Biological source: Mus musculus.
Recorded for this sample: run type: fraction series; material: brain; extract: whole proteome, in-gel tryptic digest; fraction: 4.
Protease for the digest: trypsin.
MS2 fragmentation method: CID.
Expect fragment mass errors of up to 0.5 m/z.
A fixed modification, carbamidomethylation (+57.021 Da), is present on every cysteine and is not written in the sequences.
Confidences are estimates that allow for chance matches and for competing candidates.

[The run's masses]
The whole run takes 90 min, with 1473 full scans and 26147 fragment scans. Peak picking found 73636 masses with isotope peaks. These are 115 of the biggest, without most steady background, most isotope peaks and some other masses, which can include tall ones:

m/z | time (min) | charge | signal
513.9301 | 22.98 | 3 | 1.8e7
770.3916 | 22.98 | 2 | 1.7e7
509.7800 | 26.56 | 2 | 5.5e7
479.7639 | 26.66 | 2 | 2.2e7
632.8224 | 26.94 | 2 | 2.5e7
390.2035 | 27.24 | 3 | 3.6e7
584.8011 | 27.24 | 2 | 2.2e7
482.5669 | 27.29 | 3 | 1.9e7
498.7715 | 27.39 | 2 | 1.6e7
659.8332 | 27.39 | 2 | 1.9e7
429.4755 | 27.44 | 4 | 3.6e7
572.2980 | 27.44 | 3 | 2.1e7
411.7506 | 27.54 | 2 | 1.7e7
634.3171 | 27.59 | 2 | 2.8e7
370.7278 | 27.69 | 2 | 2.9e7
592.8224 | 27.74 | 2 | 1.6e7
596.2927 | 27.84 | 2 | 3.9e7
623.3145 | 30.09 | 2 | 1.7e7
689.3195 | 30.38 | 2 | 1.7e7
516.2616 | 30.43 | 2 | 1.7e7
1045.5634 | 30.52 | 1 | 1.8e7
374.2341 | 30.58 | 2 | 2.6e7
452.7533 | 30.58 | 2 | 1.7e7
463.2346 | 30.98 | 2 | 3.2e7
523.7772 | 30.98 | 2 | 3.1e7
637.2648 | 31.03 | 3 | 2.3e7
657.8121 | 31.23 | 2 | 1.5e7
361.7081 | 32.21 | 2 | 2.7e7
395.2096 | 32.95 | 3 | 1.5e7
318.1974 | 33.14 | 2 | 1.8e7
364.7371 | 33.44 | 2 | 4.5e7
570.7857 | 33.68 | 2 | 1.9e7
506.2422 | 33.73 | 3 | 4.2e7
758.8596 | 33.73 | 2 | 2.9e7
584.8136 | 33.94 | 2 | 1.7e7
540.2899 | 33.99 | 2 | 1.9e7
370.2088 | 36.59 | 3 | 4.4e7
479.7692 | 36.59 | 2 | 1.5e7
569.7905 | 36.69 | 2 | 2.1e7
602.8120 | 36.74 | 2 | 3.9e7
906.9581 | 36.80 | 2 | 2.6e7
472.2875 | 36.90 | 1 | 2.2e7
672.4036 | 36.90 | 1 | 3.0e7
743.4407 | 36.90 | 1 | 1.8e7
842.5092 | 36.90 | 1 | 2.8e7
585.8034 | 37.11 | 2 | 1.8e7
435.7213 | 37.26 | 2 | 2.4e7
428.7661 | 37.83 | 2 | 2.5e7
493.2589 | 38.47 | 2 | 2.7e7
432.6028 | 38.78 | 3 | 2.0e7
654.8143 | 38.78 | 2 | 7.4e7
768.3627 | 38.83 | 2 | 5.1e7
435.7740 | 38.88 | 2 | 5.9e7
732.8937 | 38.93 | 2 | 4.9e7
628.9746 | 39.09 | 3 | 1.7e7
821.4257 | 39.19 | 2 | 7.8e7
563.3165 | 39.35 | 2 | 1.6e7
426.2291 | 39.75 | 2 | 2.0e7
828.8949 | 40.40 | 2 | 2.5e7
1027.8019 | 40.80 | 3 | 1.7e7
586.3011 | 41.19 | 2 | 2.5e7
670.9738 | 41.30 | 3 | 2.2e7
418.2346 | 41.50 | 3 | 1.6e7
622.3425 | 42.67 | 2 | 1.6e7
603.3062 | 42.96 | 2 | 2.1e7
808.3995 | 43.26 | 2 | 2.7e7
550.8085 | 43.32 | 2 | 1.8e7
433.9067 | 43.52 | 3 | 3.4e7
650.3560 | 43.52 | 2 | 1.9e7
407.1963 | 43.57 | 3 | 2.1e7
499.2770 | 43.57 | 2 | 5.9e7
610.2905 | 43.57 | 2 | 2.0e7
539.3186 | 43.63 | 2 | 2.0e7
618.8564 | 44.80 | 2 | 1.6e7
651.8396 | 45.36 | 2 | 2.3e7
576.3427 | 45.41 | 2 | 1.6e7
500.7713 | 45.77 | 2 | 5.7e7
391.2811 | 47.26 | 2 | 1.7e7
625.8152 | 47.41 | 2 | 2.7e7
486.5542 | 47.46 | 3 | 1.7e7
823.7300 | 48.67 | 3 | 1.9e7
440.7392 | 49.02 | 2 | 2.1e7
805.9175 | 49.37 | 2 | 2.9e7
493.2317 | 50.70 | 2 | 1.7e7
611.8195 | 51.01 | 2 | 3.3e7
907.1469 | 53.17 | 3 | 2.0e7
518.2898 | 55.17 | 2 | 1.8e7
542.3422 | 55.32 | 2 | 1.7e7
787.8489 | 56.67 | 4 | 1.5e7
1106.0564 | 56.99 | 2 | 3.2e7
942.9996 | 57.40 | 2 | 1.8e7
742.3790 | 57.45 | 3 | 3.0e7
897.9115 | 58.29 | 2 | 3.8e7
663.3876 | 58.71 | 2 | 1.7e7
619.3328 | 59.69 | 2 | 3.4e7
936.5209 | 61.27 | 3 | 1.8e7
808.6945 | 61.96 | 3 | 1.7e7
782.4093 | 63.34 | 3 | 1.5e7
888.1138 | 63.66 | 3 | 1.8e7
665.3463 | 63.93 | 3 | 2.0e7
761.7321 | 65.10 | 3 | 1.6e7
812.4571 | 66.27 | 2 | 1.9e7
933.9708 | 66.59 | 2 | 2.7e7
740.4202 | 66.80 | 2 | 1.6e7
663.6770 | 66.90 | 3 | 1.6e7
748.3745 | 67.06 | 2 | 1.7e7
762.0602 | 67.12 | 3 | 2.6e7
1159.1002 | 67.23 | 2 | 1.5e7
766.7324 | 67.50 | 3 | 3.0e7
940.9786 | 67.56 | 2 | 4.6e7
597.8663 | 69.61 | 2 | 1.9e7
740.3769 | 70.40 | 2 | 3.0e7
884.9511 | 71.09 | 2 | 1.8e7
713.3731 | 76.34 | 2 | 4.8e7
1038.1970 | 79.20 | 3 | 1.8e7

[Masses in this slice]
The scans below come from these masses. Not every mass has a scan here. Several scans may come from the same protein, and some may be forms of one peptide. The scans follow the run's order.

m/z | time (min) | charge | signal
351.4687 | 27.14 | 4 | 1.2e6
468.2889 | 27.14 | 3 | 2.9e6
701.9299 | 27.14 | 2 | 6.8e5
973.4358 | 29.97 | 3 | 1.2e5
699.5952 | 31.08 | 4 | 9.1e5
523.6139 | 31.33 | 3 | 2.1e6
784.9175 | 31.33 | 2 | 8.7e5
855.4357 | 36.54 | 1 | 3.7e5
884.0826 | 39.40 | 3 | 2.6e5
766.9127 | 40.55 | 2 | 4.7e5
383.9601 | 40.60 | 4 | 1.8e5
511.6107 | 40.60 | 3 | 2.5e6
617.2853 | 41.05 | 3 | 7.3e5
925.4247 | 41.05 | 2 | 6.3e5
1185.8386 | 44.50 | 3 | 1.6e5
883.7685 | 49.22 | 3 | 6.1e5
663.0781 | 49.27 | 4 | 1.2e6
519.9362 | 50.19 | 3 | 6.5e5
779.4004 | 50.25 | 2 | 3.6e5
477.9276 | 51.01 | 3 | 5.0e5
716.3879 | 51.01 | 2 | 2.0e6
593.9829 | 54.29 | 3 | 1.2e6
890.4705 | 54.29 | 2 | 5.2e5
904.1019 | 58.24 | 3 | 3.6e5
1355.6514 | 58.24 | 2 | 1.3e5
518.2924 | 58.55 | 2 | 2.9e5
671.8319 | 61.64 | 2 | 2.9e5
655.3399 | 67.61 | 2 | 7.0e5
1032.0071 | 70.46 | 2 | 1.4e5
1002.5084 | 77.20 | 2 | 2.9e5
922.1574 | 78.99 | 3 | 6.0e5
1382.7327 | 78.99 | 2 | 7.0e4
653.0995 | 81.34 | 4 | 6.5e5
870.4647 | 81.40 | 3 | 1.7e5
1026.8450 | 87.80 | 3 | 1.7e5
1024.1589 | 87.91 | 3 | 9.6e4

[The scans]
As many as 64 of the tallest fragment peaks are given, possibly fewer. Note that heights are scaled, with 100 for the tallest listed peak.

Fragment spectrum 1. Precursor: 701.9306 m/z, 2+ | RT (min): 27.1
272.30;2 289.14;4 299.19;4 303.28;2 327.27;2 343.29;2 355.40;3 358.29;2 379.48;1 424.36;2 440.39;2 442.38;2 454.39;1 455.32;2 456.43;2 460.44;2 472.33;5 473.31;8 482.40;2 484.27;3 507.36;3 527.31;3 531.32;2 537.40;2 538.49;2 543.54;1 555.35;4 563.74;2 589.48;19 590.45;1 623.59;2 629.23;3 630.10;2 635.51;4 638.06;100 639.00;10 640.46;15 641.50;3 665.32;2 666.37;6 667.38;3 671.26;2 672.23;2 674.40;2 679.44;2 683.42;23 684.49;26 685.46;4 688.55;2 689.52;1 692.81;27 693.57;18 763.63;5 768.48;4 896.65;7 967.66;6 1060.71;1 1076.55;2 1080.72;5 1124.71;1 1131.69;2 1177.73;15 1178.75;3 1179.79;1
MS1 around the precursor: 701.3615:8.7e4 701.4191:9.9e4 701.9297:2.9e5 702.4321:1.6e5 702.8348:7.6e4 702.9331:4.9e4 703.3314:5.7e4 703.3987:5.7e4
ID: KPPLAQKPSIAPR
Match probability: 99%
From: Huntingtin-interacting protein 1-related protein (Hip1r, Q9JKY5)
Matched peaks: [(343.29, "y(3)"), (456.43, "y(4)"), (507.36, "b(5)"), (589.48, "y(11)^2"), (635.51, "b(6)"), (638.06, "y(12)^2"), (640.46, "y(6)"), (641.50, "y(6) 13C"), (692.81, "p-18^2"), (763.63, "b(7)"), (768.48, "y(7)"), (896.65, "y(8)"), (967.66, "y(9)"), (1060.71, "b(10)"), (1080.72, "y(10)"), (1131.69, "b(11)"), (1177.73, "y(11)"), (1178.75, "y(11) 13C")]

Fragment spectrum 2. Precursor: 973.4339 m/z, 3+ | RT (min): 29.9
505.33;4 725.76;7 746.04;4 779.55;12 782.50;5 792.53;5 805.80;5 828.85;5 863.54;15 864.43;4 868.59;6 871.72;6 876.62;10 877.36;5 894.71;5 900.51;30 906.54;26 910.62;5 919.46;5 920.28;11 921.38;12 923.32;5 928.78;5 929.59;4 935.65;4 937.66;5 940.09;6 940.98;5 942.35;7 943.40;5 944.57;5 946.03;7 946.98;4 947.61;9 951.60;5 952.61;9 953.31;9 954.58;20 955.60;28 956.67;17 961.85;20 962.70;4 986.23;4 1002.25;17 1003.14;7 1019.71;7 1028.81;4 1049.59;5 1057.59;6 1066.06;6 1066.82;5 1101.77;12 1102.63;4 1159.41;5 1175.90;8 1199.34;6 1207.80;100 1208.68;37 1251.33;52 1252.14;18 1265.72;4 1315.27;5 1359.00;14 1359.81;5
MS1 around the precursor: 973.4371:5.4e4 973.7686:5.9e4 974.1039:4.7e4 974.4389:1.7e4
ID: TTSQSPDAQASCGHPQTDSVAGPAM[Oxidation]ATTK
Match probability: 99%
From: Diacylglycerol kinase eta (Dgkh, D3YXJ0)
Matched peaks: [(505.33, "b(5)"), (746.04, "y(15)^2"), (792.53, "y(8)"), (863.54, "y(9)"), (864.43, "y(9) 13C"), (944.57, "y(10)-18"), (1002.25, "y(20)^2"), (1049.59, "y(11)"), (1066.06, "y(21)^2"), (1101.77, "y(22)^2"), (1207.80, "y(24)^2"), (1251.33, "y(25)^2"), (1265.72, "y(13)"), (1315.27, "y(26)^2"), (1359.00, "y(27)^2")]

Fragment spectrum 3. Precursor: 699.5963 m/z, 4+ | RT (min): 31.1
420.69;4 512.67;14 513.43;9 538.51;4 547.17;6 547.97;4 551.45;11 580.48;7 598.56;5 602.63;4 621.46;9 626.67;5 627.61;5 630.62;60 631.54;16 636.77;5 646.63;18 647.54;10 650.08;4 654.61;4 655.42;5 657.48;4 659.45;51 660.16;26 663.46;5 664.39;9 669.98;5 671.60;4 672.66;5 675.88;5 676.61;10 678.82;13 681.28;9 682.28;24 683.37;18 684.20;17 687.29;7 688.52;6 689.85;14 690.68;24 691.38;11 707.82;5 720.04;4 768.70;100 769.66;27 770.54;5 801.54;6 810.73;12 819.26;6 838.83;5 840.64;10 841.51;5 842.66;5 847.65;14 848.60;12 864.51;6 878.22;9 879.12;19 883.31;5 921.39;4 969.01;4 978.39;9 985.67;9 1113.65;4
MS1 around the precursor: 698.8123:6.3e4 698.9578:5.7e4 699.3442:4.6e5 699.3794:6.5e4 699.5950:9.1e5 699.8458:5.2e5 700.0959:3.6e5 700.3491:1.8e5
ID: KQHYVLAGGM[Oxidation]GTPSEEEPSRPSPAPR isolated at M+1
Match probability: 85%
From: Huntingtin-interacting protein 1-related protein (Hip1r, Q9JKY5)
Matched peaks: [(512.67, "y(14)^3"), (551.45, "b(10)^2"), (630.62, "b(12)^2"), (678.82, "b(13)^2"), (720.04, "y(13)^2"), (768.70, "y(14)^2"), (840.64, "b(7)"), (841.51, "b(7) 13C"), (847.65, "y(16)^2"), (978.39, "y(19)^2")]

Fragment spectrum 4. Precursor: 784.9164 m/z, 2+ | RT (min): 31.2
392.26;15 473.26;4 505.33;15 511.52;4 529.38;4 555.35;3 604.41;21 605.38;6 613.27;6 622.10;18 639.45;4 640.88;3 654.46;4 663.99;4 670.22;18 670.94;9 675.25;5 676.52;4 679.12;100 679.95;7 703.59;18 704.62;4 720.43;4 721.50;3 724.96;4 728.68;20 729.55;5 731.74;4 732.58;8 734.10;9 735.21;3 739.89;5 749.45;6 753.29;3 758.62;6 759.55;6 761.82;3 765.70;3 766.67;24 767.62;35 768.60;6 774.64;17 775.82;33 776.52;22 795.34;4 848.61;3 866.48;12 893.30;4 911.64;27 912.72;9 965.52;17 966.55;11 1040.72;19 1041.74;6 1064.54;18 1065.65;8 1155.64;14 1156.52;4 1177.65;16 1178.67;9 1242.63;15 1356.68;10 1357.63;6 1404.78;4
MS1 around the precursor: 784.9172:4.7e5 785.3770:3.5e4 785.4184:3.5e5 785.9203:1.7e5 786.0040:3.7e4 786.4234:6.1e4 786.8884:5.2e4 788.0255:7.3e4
ID: IVNSDEHAVVISSAK
Match probability: 99%
From: Diacylglycerol kinase eta (Dgkh, D3YXJ0)
Matched peaks: [(392.26, "y(4)"), (505.33, "y(5)"), (529.38, "b(5)"), (604.41, "y(6)"), (605.38, "y(6) 13C"), (622.10, "y(12)^2"), (679.12, "y(13)^2"), (703.59, "y(7)"), (704.62, "y(7) 13C"), (728.68, "y(14)^2"), (774.64, "y(8)"), (775.82, "p-18^2"), (795.34, "b(7)"), (866.48, "b(8)"), (911.64, "y(9)"), (912.72, "y(9) 13C"), (965.52, "b(9)"), (966.55, "b(9) 13C"), (1040.72, "y(10)"), (1041.74, "y(10) 13C"), (1064.54, "b(10)"), (1065.65, "b(10) 13C"), (1155.64, "y(11)"), (1156.52, "y(11) 13C"), (1177.65, "b(11)"), (1178.67, "b(11) 13C"), (1242.63, "y(12)"), (1356.68, "y(13)"), (1357.63, "y(13) 13C"), (1404.78, "b(14)-18")]

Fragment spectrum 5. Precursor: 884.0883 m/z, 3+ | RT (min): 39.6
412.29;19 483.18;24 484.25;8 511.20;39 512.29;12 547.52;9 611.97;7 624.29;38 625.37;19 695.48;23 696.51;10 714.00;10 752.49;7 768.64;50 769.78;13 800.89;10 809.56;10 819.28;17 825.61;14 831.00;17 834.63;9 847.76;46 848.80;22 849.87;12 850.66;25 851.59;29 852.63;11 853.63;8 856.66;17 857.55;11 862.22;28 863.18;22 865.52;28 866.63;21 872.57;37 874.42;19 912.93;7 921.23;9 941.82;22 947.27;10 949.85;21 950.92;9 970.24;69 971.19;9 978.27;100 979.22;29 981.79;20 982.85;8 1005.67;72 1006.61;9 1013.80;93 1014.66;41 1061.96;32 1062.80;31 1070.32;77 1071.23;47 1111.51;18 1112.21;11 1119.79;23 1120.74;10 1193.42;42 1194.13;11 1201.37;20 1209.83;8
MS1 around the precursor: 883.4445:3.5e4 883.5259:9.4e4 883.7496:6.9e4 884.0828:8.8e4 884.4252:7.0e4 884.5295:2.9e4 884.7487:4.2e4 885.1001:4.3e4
ID: QHYVLAGGMGTPSEEEPSRPSPAPR
Match probability: 90%
From: Huntingtin-interacting protein 1-related protein (Hip1r, Q9JKY5)
Matched peaks: [(511.20, "b(4)-17"), (512.29, "b(4)-17 13C"), (547.52, "y(10)^2"), (611.97, "y(11)^2"), (624.29, "y(6)"), (625.37, "y(6) 13C"), (752.49, "b(7)-17"), (768.64, "y(14)^2"), (819.28, "y(15)^2"), (847.76, "y(16)^2"), (912.93, "y(17)^2"), (941.82, "y(18)^2"), (970.24, "y(19)^2"), (1005.67, "y(20)^2"), (1013.80, "b(19)^2"), (1061.96, "y(21)^2"), (1111.51, "y(22)^2"), (1193.42, "y(23)^2")]

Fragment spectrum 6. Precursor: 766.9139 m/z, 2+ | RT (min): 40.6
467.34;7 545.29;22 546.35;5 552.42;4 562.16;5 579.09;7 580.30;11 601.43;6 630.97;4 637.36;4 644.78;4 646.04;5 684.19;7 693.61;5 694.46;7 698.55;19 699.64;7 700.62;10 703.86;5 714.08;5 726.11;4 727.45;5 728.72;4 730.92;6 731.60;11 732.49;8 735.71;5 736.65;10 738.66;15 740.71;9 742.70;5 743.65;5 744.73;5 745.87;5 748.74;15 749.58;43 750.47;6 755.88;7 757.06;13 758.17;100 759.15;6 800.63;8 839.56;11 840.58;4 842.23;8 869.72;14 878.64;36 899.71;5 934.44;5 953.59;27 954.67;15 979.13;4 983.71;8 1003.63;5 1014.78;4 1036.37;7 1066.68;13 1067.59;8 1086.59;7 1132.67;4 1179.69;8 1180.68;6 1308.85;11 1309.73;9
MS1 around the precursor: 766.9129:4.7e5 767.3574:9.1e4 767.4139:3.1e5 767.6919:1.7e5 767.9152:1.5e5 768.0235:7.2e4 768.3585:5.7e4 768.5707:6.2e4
ID: HSELINTHAELLR
Match probability: 99%
From: Huntingtin-interacting protein 1-related protein (Hip1r, Q9JKY5)
Matched peaks: [(467.34, "b(4)"), (552.42, "a(5)"), (580.30, "b(5)"), (601.43, "y(5)"), (694.46, "b(6)"), (698.55, "y(12)^2"), (738.66, "y(6)"), (758.17, "p-18^2"), (839.56, "y(7)"), (840.58, "y(7) 13C"), (953.59, "y(8)"), (954.67, "y(8) 13C"), (1003.63, "b(9)"), (1066.68, "y(9)"), (1067.59, "y(9) 13C"), (1132.67, "b(10)"), (1179.69, "y(10)"), (1180.68, "y(10) 13C"), (1308.85, "y(11)"), (1309.73, "y(11) 13C")]

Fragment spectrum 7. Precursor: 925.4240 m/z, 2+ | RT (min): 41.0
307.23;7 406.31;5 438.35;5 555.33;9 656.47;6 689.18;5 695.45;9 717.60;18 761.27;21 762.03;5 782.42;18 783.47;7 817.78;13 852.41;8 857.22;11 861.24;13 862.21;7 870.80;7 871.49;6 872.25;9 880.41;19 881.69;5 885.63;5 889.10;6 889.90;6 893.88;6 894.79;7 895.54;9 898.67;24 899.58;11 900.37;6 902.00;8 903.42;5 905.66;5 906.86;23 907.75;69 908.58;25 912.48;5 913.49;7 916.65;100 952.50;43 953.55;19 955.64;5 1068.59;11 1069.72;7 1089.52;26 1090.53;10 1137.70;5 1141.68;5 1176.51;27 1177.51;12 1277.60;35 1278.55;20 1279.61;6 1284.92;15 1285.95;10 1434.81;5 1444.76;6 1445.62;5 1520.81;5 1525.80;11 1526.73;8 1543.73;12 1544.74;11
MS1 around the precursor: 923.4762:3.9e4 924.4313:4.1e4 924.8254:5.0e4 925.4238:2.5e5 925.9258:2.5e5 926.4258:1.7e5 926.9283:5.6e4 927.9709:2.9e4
ID: ESLSGVTSHGLSCEVCK
Match probability: 99%
From: Diacylglycerol kinase eta (Dgkh, D3YXJ0)
Matched peaks: [(307.23, "y(2)"), (406.31, "y(3)"), (555.33, "b(6)-18"), (656.47, "b(7)-18"), (695.45, "y(5)"), (717.60, "y(13)^2"), (761.27, "b(8) or y(14)^2"), (782.42, "y(6)"), (783.47, "y(6) 13C"), (861.24, "y(16)^2"), (880.41, "b(9)-18"), (895.54, "y(7)"), (916.65, "p-18^2"), (952.50, "y(8)"), (953.55, "y(8) 13C"), (955.64, "b(10)"), (1068.59, "b(11)"), (1069.72, "b(11) 13C"), (1089.52, "y(9)"), (1090.53, "y(9) 13C"), (1137.70, "b(12)-18"), (1176.51, "y(10)"), (1177.51, "y(10) 13C"), (1277.60, "y(11)"), (1278.55, "y(11) 13C"), (1444.76, "b(14)"), (1445.62, "b(14) 13C"), (1520.81, "y(14)"), (1525.80, "b(15)-18"), (1543.73, "b(15)"), (1544.74, "b(15) 13C")]

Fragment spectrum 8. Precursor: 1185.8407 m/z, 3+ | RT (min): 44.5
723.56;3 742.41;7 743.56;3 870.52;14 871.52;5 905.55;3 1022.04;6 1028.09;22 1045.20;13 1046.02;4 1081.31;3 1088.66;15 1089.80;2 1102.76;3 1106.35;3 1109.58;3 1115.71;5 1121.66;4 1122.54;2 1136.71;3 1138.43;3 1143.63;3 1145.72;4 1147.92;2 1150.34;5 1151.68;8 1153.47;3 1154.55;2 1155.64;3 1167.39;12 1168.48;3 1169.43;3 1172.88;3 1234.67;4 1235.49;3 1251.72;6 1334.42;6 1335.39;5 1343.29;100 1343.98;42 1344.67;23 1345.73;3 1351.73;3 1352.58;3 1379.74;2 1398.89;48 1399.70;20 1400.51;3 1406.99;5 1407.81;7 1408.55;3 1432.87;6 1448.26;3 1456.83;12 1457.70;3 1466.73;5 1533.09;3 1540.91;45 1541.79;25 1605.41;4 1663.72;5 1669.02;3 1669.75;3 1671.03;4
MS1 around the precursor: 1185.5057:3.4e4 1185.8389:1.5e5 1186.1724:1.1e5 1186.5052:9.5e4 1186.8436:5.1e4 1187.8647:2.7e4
ID: VMDEPAVQPSEPVSPSCDYDTETDEAKEDDAK isolated at M+1
Match probability: 90%
From: Diacylglycerol kinase eta (Dgkh, D3YXJ0)
Matched peaks: [(742.41, "b(7)"), (743.56, "b(7) 13C"), (870.52, "b(8)"), (871.52, "b(8) 13C"), (905.55, "y(8)"), (1045.20, "y(18)^2 or b(19)^2"), (1088.66, "y(19)^2"), (1343.29, "y(24)^2"), (1379.74, "b(13)"), (1456.83, "y(26)^2"), (1540.91, "y(28)^2"), (1605.41, "y(29)^2")]

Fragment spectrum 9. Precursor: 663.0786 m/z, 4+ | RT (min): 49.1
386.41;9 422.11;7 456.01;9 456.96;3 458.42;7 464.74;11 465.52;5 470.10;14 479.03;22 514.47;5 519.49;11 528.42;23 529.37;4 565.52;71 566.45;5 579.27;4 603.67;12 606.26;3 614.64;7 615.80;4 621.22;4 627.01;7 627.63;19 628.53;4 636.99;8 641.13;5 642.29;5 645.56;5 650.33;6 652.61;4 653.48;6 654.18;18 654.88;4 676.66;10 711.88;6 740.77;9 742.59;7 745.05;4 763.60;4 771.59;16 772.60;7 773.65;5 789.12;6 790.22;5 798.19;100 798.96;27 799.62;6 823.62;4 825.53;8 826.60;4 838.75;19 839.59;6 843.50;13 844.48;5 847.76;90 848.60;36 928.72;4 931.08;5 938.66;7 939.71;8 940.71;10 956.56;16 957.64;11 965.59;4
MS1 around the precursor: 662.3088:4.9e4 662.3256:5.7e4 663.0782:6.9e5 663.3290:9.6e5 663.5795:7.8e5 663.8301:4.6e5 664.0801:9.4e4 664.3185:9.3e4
ID: FSHLAADTIVN[Deamidated]GAATSHLAPTDPADR
Match probability: 90%
From: Huntingtin-interacting protein 1-related protein (Hip1r, Q9JKY5)
Matched peaks: [(386.41, "y(7)^2"), (458.42, "y(4)"), (479.03, "b(9)^2"), (528.42, "b(10)^2 or a(5)"), (565.52, "y(17)^3"), (627.63, "b(6)"), (628.53, "b(6) 13C"), (636.99, "y(19)^3"), (676.66, "y(13)^2 or b(14)-18^2"), (740.77, "y(15)^2"), (742.59, "b(7)"), (771.59, "y(7)"), (772.60, "y(7) 13C"), (798.19, "y(16)^2"), (843.50, "b(8)"), (844.48, "b(8) 13C"), (847.76, "y(17)^2"), (956.56, "b(9)"), (957.64, "b(9) 13C")]

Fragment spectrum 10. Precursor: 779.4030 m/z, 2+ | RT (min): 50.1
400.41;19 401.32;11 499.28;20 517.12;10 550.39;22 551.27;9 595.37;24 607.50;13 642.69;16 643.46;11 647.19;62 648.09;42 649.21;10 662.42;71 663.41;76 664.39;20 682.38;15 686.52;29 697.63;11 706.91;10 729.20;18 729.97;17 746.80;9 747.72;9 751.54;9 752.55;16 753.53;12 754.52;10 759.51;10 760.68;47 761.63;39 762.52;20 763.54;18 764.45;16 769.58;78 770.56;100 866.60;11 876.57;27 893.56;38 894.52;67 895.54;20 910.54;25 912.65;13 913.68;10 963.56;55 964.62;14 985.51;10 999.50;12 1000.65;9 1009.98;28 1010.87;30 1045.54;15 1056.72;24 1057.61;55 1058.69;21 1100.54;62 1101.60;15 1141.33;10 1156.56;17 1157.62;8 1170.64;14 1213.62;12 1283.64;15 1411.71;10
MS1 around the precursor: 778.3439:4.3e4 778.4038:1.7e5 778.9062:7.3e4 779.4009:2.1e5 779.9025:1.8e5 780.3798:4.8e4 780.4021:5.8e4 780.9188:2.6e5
ID: VSSALHSVEMELQK
Match probability: 99%
From: Diacylglycerol kinase eta (Dgkh, D3YXJ0)
Matched peaks: [(595.37, "b(6)"), (607.50, "y(10)^2"), (682.38, "b(7)"), (686.52, "y(12)^2"), (770.56, "p-18^2"), (876.57, "y(7)"), (910.54, "b(9)"), (963.56, "y(8)"), (964.62, "y(8) 13C"), (1100.54, "y(9)"), (1101.60, "y(9) 13C"), (1170.64, "b(11)"), (1213.62, "y(10)"), (1283.64, "b(12)"), (1411.71, "b(13)")]

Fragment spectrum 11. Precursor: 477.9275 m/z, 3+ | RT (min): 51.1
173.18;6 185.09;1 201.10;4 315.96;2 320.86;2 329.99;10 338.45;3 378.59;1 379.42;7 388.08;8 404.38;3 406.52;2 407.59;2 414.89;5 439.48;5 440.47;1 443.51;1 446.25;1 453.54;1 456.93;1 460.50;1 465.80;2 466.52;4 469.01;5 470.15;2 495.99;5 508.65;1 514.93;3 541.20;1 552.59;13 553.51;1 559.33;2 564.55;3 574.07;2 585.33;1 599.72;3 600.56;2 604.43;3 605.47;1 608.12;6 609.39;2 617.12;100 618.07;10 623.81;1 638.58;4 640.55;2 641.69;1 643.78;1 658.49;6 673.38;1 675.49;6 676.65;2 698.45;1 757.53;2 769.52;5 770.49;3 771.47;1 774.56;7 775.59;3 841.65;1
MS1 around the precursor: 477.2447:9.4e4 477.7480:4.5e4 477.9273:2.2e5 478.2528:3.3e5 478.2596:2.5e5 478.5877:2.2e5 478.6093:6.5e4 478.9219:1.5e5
ID: TLENTVVAEAVASK
Match probability: 90%
From: Diacylglycerol kinase eta (Dgkh, D3YXJ0)
Matched peaks: [(329.99, "b(6)^2 or y(7)-17^2"), (338.45, "y(7)^2"), (388.08, "y(8)^2"), (404.38, "y(4)"), (414.89, "b(8)^2"), (514.93, "b(10)^2"), (559.33, "b(5)"), (564.55, "b(11)^2"), (604.43, "y(6)"), (605.47, "y(6) 13C"), (658.49, "b(6)"), (675.49, "y(7)"), (676.65, "y(7) 13C"), (757.53, "b(7)"), (774.56, "y(8)"), (775.59, "y(8) 13C")]

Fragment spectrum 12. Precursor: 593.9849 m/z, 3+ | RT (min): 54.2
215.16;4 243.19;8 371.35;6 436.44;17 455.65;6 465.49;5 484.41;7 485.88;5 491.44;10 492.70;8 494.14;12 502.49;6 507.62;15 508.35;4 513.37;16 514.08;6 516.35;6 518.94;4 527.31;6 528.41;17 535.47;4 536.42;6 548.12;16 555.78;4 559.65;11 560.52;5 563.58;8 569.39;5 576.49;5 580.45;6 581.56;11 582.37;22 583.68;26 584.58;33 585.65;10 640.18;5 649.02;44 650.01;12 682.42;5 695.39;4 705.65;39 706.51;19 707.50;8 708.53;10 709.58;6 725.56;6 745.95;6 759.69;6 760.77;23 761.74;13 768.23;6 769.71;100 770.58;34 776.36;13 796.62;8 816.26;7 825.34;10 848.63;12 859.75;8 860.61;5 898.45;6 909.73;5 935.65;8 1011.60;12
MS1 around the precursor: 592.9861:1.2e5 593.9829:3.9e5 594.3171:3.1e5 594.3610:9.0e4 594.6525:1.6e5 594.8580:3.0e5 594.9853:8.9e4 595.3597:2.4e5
ID: LEQLLQALHADSQASR
Match probability: 99%
From: Diacylglycerol kinase eta (Dgkh, D3YXJ0)
Matched peaks: [(215.16, "a(2)"), (243.19, "b(2)"), (371.35, "b(3)"), (436.44, "y(8)^2"), (492.70, "y(9)^2"), (513.37, "y(14)^3"), (528.41, "y(10)^2"), (548.12, "y(5)"), (559.65, "b(10)^2"), (649.02, "y(12)^2"), (705.65, "y(13)^2"), (708.53, "b(6)-17"), (709.58, "b(6)-17 13C"), (725.56, "b(6)"), (769.71, "y(14)^2"), (796.62, "b(7)"), (909.73, "b(8)")]

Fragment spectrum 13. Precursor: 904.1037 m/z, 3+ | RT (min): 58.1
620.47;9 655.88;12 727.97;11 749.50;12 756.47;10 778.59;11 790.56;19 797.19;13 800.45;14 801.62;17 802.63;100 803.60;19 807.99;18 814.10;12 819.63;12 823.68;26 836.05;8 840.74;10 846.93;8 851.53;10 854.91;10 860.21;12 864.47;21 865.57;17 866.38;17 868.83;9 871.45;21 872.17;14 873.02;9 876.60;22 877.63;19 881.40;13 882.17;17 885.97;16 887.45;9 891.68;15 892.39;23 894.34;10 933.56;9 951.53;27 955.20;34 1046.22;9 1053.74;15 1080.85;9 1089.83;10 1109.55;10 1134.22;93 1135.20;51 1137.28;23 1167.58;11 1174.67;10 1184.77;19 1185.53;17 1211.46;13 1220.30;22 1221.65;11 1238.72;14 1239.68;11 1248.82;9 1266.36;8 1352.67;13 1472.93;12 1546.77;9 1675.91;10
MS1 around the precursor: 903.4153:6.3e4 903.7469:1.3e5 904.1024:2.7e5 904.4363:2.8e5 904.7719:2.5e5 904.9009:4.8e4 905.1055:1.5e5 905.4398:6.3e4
ID: VPPGIGPAIPEEDTVESASDESLGESK
Match probability: 90%
From: Diacylglycerol kinase eta (Dgkh, D3YXJ0)
Matched peaks: [(620.47, "y(6)"), (749.50, "y(7)"), (801.62, "b(16)^2"), (802.63, "b(9)"), (803.60, "b(9) 13C"), (864.47, "y(8)"), (933.56, "y(9)-18"), (951.53, "y(9)"), (955.20, "y(18)^2"), (1046.22, "b(21)^2"), (1089.83, "b(22)^2"), (1109.55, "y(11)"), (1137.28, "b(23)-18^2"), (1174.67, "b(24)^2"), (1221.65, "y(12)-17"), (1238.72, "y(12)"), (1239.68, "y(12) 13C"), (1472.93, "b(15)")]

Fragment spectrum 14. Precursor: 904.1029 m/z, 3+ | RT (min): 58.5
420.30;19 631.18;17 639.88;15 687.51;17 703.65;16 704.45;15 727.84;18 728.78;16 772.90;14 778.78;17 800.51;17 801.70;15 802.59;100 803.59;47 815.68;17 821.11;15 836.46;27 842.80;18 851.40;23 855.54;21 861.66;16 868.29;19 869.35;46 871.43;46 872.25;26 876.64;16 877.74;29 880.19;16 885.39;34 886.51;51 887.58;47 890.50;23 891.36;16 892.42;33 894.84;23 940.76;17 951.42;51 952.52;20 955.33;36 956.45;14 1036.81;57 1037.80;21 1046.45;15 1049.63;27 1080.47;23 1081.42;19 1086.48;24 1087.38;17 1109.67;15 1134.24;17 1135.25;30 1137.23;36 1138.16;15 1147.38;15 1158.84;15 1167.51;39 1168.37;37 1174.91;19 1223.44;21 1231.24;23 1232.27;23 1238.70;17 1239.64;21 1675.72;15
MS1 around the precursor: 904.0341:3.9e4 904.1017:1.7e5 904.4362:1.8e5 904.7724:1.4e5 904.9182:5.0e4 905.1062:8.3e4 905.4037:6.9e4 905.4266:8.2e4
The same precursor as scan 13 and at about the same time. Shared peaks include that scan's b(9), b(24)^2, y(9), y(11), y(12) and y(18)^2.
ID: VPPGIGPAIPEEDTVESASDESLGESK
Match probability: 60%
From: Diacylglycerol kinase eta (Dgkh, D3YXJ0), if the peptide is right
Matched peaks: [(420.30, "y(4)"), (687.51, "b(14)^2"), (727.84, "b(15)-18^2"), (802.59, "b(9)"), (803.59, "b(9) 13C"), (871.43, "b(18)-18^2"), (951.42, "y(9)"), (952.52, "y(9) 13C"), (955.33, "y(18)^2"), (1080.47, "b(22)-18^2"), (1109.67, "y(11)"), (1137.23, "b(23)-18^2"), (1174.91, "b(24)^2"), (1238.70, "y(12)")]

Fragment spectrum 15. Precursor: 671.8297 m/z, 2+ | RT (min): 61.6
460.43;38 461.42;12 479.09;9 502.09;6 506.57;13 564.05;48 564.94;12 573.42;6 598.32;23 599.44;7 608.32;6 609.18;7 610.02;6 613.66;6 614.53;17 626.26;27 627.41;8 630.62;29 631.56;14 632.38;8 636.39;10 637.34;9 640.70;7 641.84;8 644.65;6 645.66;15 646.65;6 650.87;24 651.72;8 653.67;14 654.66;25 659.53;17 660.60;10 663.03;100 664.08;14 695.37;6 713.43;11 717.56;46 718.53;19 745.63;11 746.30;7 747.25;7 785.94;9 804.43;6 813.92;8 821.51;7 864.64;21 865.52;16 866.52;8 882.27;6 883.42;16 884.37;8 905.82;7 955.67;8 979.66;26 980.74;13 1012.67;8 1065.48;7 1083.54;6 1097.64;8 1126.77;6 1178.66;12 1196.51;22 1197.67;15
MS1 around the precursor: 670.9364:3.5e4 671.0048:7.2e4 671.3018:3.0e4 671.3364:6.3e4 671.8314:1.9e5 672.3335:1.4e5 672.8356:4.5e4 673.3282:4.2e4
ID: DTM[Oxidation]DFSGLSLIK
Match probability: 99%
From: Huntingtin-interacting protein 1-related protein (Hip1r, Q9JKY5)
Matched peaks: [(460.43, "y(4)"), (461.42, "y(4) 13C"), (564.05, "y(10)^2"), (573.42, "y(5)"), (598.32, "a(5)"), (608.32, "b(5)-18"), (614.53, "y(11)^2"), (626.26, "b(5)"), (627.41, "b(5) 13C"), (630.62, "y(6)"), (631.56, "y(6) 13C"), (663.03, "p-18^2"), (695.37, "b(6)-18"), (713.43, "b(6)"), (717.56, "y(7)"), (718.53, "y(7) 13C"), (864.64, "y(8)"), (883.42, "b(8)"), (884.37, "b(8) 13C"), (979.66, "y(9)"), (980.74, "y(9) 13C"), (1065.48, "b(10)-18"), (1083.54, "b(10)"), (1126.77, "y(10)"), (1178.66, "b(11)-18"), (1196.51, "b(11)"), (1197.67, "b(11) 13C")]

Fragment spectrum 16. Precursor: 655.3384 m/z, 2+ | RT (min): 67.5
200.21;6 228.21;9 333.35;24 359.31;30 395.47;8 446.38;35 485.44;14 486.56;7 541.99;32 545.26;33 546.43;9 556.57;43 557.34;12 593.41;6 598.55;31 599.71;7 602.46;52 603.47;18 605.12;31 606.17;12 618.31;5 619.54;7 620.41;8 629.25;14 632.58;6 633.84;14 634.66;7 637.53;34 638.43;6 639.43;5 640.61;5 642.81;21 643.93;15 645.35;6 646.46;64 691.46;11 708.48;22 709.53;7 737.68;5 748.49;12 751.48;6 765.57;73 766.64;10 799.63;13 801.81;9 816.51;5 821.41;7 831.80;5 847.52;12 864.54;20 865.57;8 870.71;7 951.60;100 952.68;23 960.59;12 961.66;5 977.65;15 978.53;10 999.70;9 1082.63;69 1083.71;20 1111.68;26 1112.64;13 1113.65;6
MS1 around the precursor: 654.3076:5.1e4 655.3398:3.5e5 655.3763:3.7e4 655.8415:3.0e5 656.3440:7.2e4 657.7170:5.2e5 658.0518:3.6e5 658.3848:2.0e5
ID: NLMWYGVLGTR
Match probability: 99%
From: Diacylglycerol kinase eta (Dgkh, D3YXJ0)
Matched peaks: [(200.21, "a(2)"), (228.21, "b(2)"), (333.35, "y(3)"), (359.31, "b(3)"), (446.38, "y(4)"), (541.99, "y(9)^2"), (545.26, "b(4) or y(5)"), (598.55, "y(10)^2"), (602.46, "y(6)"), (603.47, "y(6) 13C"), (646.46, "p-18^2"), (691.46, "b(5)-17"), (708.48, "b(5)"), (709.53, "b(5) 13C"), (748.49, "y(7)-17 or b(6)-17"), (765.57, "y(7)"), (766.64, "y(7) 13C"), (847.52, "b(7)-17"), (864.54, "b(7)"), (865.57, "b(7) 13C"), (951.60, "y(8)"), (952.68, "y(8) 13C"), (960.59, "b(8)-17"), (961.66, "b(8)-17 13C"), (977.65, "b(8)"), (978.53, "b(8) 13C"), (1082.63, "y(9)"), (1083.71, "y(9) 13C")]

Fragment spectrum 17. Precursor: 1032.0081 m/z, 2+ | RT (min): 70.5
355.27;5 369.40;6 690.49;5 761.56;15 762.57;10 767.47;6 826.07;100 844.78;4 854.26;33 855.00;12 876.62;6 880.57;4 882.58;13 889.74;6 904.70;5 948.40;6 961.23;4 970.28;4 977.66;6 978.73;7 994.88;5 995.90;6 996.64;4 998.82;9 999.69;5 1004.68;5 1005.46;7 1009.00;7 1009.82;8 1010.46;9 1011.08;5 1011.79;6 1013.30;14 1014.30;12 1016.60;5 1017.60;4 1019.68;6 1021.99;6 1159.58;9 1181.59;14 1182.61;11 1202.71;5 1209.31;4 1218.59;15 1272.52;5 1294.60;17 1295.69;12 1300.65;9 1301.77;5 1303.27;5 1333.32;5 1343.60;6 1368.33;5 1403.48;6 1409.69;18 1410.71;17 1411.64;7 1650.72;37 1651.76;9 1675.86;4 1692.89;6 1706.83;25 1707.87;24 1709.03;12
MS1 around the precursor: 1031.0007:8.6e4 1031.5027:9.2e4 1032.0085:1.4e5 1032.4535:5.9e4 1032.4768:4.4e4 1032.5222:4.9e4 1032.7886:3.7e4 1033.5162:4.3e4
ID: VSIIPPIALN[Deamidated]STDSDGFCR
Match probability: 85%
From: Diacylglycerol kinase eta (Dgkh, D3YXJ0)
Matched peaks: [(826.07, "y(15)^2"), (876.62, "a(9)"), (882.58, "y(16)^2"), (904.70, "b(9)"), (1019.68, "b(10)"), (1159.58, "y(10)"), (1272.52, "y(11)"), (1343.60, "y(12)"), (1409.69, "b(14)"), (1410.71, "b(14) 13C"), (1650.72, "y(15)"), (1651.76, "y(15) 13C")]

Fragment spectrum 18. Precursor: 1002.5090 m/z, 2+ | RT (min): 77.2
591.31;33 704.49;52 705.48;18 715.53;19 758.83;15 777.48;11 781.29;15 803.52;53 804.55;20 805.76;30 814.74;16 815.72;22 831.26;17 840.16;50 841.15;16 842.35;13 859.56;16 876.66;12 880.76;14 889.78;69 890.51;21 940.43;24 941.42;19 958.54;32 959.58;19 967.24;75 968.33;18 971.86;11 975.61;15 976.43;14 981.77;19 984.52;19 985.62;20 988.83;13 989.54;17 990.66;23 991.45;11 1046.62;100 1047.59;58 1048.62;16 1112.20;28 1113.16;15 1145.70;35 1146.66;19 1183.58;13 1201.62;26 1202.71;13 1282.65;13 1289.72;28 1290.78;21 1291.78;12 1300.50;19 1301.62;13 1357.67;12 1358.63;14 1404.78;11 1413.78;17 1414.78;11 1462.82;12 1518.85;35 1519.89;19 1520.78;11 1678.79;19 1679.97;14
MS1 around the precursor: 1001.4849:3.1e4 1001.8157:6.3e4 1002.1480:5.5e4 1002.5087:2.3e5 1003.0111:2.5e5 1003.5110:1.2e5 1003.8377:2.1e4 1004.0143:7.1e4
ID: ILVCGGDGSVGWVLSEIDK
Match probability: 99%
From: Diacylglycerol kinase eta (Dgkh, D3YXJ0)
Matched peaks: [(591.31, "y(5)"), (704.49, "y(6)"), (705.48, "y(6) 13C"), (715.53, "b(7)"), (803.52, "y(7)"), (804.55, "y(7) 13C"), (840.16, "y(16)^2"), (859.56, "b(9)"), (889.78, "y(17)^2"), (940.43, "b(10)-18"), (958.54, "b(10)"), (959.58, "b(10) 13C"), (989.54, "y(8)"), (1046.62, "y(9)"), (1047.59, "y(9) 13C"), (1145.70, "y(10)"), (1146.66, "y(10) 13C"), (1183.58, "b(12)-18"), (1201.62, "b(12)"), (1202.71, "b(12) 13C"), (1282.65, "b(13)-18"), (1289.72, "y(12)"), (1290.78, "y(12) 13C"), (1404.78, "y(13)"), (1413.78, "b(14)"), (1414.78, "b(14) 13C"), (1518.85, "y(15)"), (1519.89, "y(15) 13C"), (1678.79, "y(16)"), (1679.97, "y(16) 13C")]

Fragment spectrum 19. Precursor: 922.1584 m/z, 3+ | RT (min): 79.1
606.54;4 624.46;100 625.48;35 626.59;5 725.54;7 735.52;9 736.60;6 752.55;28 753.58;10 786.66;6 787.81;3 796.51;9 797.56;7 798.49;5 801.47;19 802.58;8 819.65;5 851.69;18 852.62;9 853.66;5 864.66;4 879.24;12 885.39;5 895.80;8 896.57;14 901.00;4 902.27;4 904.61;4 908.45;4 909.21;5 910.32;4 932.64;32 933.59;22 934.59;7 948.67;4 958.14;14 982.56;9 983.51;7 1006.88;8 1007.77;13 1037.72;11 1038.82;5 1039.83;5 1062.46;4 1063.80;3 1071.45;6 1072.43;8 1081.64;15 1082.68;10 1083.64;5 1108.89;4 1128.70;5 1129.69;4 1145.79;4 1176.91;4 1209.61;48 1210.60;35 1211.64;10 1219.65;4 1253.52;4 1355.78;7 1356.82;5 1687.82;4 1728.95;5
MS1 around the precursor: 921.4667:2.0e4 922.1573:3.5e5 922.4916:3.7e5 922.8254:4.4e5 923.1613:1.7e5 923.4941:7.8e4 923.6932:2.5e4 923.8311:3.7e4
ID: ITIFGDEGVPVQVDGEAWVQPPGIIK
Match probability: 90%
From: Diacylglycerol kinase eta (Dgkh, D3YXJ0)
Matched peaks: [(606.54, "y(6)-18"), (624.46, "y(6)"), (625.48, "y(6) 13C"), (735.52, "y(7)-17"), (752.55, "y(7)"), (753.58, "y(7) 13C"), (851.69, "y(8)"), (852.62, "y(8) 13C"), (864.66, "b(17)^2"), (904.61, "a(9)"), (932.64, "b(9)"), (933.59, "b(9) 13C"), (948.67, "b(18)-18^2"), (1037.72, "y(9)"), (1038.82, "y(9) 13C"), (1128.70, "b(11)"), (1129.69, "b(11) 13C"), (1145.79, "y(22)^2"), (1355.78, "b(13)"), (1356.82, "b(13) 13C")]

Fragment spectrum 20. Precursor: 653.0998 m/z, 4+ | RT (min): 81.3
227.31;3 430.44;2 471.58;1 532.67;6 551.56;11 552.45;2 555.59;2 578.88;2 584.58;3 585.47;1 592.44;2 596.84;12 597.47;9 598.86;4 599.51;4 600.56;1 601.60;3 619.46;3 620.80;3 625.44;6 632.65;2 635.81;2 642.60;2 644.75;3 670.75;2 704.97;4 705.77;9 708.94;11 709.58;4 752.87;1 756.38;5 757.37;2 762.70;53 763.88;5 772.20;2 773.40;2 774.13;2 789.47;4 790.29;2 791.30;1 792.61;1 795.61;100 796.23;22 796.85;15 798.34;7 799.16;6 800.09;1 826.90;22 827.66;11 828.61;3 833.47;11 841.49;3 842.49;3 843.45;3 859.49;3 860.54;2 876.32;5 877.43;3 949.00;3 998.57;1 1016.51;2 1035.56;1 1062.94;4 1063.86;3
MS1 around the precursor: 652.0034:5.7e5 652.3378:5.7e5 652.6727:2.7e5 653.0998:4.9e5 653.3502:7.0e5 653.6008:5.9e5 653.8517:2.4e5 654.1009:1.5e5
ID: ILVCGGDGSVGWVLSEIDKLNLHK
Match probability: 99%
From: Diacylglycerol kinase eta (Dgkh, D3YXJ0)
Matched peaks: [(227.31, "b(2)"), (551.56, "y(14)^3"), (598.86, "y(10)^2"), (704.97, "y(12)^2"), (708.94, "y(20)^3"), (826.90, "y(14)^2 or y(23)-18^3"), (859.49, "b(9)"), (860.54, "b(9) 13C"), (876.32, "y(15)^2")]

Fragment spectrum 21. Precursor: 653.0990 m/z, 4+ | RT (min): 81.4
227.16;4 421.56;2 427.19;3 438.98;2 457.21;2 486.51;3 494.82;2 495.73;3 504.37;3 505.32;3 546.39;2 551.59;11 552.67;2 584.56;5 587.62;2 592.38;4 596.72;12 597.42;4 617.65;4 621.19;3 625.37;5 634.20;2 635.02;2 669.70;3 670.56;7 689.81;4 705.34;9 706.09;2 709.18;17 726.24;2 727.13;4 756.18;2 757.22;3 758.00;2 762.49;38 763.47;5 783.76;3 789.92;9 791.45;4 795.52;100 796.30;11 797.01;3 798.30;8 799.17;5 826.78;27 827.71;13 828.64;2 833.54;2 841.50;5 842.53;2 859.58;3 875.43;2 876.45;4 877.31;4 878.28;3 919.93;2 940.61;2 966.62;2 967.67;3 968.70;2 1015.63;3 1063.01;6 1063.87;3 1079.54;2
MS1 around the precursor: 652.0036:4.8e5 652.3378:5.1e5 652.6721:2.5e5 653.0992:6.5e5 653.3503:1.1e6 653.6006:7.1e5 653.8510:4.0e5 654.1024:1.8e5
The same precursor as scan 20 and at about the same time. The peaks in common include that scan's b(2), b(9), y(12)^2, y(14)^3 and y(20)^3.
ID: ILVCGGDGSVGWVLSEIDKLNLHK
Match probability: 90%
From: Diacylglycerol kinase eta (Dgkh, D3YXJ0)
Matched peaks: [(227.16, "b(2)"), (551.59, "y(14)^3"), (705.34, "y(12)^2"), (709.18, "y(20)^3"), (762.49, "y(21)^3"), (795.52, "y(22)^3"), (826.78, "y(14)^2"), (859.58, "b(9)"), (1015.63, "b(11)")]

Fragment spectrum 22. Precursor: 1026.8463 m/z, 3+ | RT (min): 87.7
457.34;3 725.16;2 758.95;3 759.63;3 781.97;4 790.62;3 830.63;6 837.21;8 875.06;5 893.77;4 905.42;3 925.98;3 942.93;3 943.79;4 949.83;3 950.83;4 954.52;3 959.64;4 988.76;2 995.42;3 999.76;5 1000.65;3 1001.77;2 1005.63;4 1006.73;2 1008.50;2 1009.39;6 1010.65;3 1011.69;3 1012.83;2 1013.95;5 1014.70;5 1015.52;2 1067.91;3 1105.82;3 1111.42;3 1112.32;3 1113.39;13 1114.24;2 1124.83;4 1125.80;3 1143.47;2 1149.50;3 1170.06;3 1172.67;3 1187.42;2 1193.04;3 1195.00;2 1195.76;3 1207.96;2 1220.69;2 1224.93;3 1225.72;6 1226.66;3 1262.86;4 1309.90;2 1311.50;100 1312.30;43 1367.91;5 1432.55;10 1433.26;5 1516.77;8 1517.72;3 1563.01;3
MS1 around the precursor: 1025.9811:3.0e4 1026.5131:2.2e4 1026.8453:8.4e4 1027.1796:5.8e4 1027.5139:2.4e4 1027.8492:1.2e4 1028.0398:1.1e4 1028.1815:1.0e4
ID: LTEIPWLYYILRPSEDEEPPLDCTK isolated at M+1
Match probability: 99%
From: Diacylglycerol kinase eta (Dgkh, D3YXJ0)
Matched peaks: [(457.34, "b(4)"), (758.95, "y(13)^2"), (830.63, "y(7)"), (837.21, "y(14)^2"), (893.77, "y(15)^2"), (959.64, "y(8)"), (1113.39, "y(18)^2"), (1124.83, "b(18)^2"), (1262.86, "y(20)^2"), (1311.50, "y(21)^2"), (1367.91, "y(22)^2"), (1432.55, "y(23)^2"), (1516.77, "y(13)"), (1517.72, "y(13) 13C")]

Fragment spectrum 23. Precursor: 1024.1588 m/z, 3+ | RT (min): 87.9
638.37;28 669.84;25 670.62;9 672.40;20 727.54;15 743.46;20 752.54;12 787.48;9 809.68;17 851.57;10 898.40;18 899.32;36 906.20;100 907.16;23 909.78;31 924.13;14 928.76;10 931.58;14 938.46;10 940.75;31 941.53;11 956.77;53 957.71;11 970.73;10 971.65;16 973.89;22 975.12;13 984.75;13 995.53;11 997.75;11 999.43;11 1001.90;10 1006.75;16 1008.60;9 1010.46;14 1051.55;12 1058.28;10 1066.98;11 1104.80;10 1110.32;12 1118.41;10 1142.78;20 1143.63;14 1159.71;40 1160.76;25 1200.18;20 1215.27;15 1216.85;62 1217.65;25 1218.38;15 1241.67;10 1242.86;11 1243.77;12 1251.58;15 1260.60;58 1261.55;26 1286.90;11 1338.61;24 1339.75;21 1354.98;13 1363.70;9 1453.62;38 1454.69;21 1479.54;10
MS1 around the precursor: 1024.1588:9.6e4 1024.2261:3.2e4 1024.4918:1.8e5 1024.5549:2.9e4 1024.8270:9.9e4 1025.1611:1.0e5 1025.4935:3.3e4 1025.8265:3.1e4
ID: M[Oxidation]LLANIDPFGATPFIDPDLDSLDGYSEK
Match probability: 90%
From: Diacylglycerol kinase eta (Dgkh, D3YXJ0)
Matched peaks: [(669.84, "y(12)^2"), (672.40, "b(6)"), (727.54, "y(13)^2"), (787.48, "b(7)"), (809.68, "b(15)^2"), (898.40, "y(8)"), (906.20, "y(16)^2"), (956.77, "y(17)^2"), (1142.78, "y(21)^2"), (1159.71, "b(11)"), (1160.76, "b(11) 13C"), (1200.18, "y(22)^2"), (1241.67, "y(11)"), (1260.60, "b(12)"), (1261.55, "b(12) 13C"), (1338.61, "y(12)"), (1339.75, "y(12) 13C"), (1453.62, "y(13)"), (1454.69, "y(13) 13C")]

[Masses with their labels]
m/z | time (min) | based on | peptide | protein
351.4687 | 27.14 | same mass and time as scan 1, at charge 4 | KPPLAQKPSIAPR | Hip1r
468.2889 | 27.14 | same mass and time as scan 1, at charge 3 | KPPLAQKPSIAPR | Hip1r
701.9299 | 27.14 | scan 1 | KPPLAQKPSIAPR | Hip1r
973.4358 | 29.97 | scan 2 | TTSQSPDAQASCGHPQTDSVAGPAM[Oxidation]ATTK | Dgkh
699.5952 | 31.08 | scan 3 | KQHYVLAGGM[Oxidation]GTPSEEEPSRPSPAPR isolated at M+1 | Hip1r
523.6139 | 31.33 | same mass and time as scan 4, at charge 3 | IVNSDEHAVVISSAK | Dgkh
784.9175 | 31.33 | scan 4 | IVNSDEHAVVISSAK | Dgkh
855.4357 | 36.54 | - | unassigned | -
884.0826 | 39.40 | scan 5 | QHYVLAGGMGTPSEEEPSRPSPAPR | Hip1r
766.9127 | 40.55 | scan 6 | HSELINTHAELLR | Hip1r
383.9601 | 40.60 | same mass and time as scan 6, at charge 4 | HSELINTHAELLR | Hip1r
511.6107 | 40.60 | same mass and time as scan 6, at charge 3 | HSELINTHAELLR | Hip1r
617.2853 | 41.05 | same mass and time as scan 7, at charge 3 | ESLSGVTSHGLSCEVCK | Dgkh
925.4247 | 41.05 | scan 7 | ESLSGVTSHGLSCEVCK | Dgkh
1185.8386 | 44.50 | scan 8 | VMDEPAVQPSEPVSPSCDYDTETDEAKEDDAK isolated at M+1 | Dgkh
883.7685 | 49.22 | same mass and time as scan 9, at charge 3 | FSHLAADTIVN[Deamidated]GAATSHLAPTDPADR | Hip1r
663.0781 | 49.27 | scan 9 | FSHLAADTIVN[Deamidated]GAATSHLAPTDPADR | Hip1r
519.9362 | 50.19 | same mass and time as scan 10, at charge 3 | VSSALHSVEMELQK | Dgkh
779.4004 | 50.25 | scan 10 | VSSALHSVEMELQK | Dgkh
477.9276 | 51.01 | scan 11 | TLENTVVAEAVASK | Dgkh
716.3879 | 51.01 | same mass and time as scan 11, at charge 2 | TLENTVVAEAVASK | Dgkh
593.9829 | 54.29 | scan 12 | LEQLLQALHADSQASR | Dgkh
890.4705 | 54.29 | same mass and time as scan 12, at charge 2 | LEQLLQALHADSQASR | Dgkh
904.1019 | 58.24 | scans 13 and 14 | VPPGIGPAIPEEDTVESASDESLGESK | Dgkh
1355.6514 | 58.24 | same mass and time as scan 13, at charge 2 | VPPGIGPAIPEEDTVESASDESLGESK | Dgkh
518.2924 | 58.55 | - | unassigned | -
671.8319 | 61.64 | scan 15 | DTM[Oxidation]DFSGLSLIK | Hip1r
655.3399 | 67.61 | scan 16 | NLMWYGVLGTR | Dgkh
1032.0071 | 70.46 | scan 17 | VSIIPPIALN[Deamidated]STDSDGFCR | Dgkh
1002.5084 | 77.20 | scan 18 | ILVCGGDGSVGWVLSEIDK | Dgkh
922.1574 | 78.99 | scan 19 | ITIFGDEGVPVQVDGEAWVQPPGIIK | Dgkh
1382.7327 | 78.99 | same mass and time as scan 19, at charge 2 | ITIFGDEGVPVQVDGEAWVQPPGIIK | Dgkh
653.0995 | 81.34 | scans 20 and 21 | ILVCGGDGSVGWVLSEIDKLNLHK | Dgkh
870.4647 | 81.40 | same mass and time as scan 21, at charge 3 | ILVCGGDGSVGWVLSEIDKLNLHK | Dgkh
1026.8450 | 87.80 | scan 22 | LTEIPWLYYILRPSEDEEPPLDCTK isolated at M+1 | Dgkh
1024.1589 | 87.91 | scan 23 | M[Oxidation]LLANIDPFGATPFIDPDLDSLDGYSEK | Dgkh

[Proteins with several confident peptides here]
- Scans 1, 3, 5, 6, 9 and 15: 6 peptides of Huntingtin-interacting protein 1-related protein (Hip1r, Q9JKY5). These scans cover residues 454-466, 695-720, 964-975, 1006-1031 and 1037-1049 of its 1068 residues.
- Scans 2, 4, 7, 8, 10, 11, 12, 13, 16, 17, 18, 19, 20, 21, 22 and 23: 15 peptides of Diacylglycerol kinase eta (Dgkh, D3YXJ0). These scans cover residues 191-207, 302-320, 382-405, 496-510, 530-543, 551-593, 635-666, 673-701, 733-760, 796-806, 903-928 and 1073-1111 of its 1211 residues. Scan 14 may belong here too.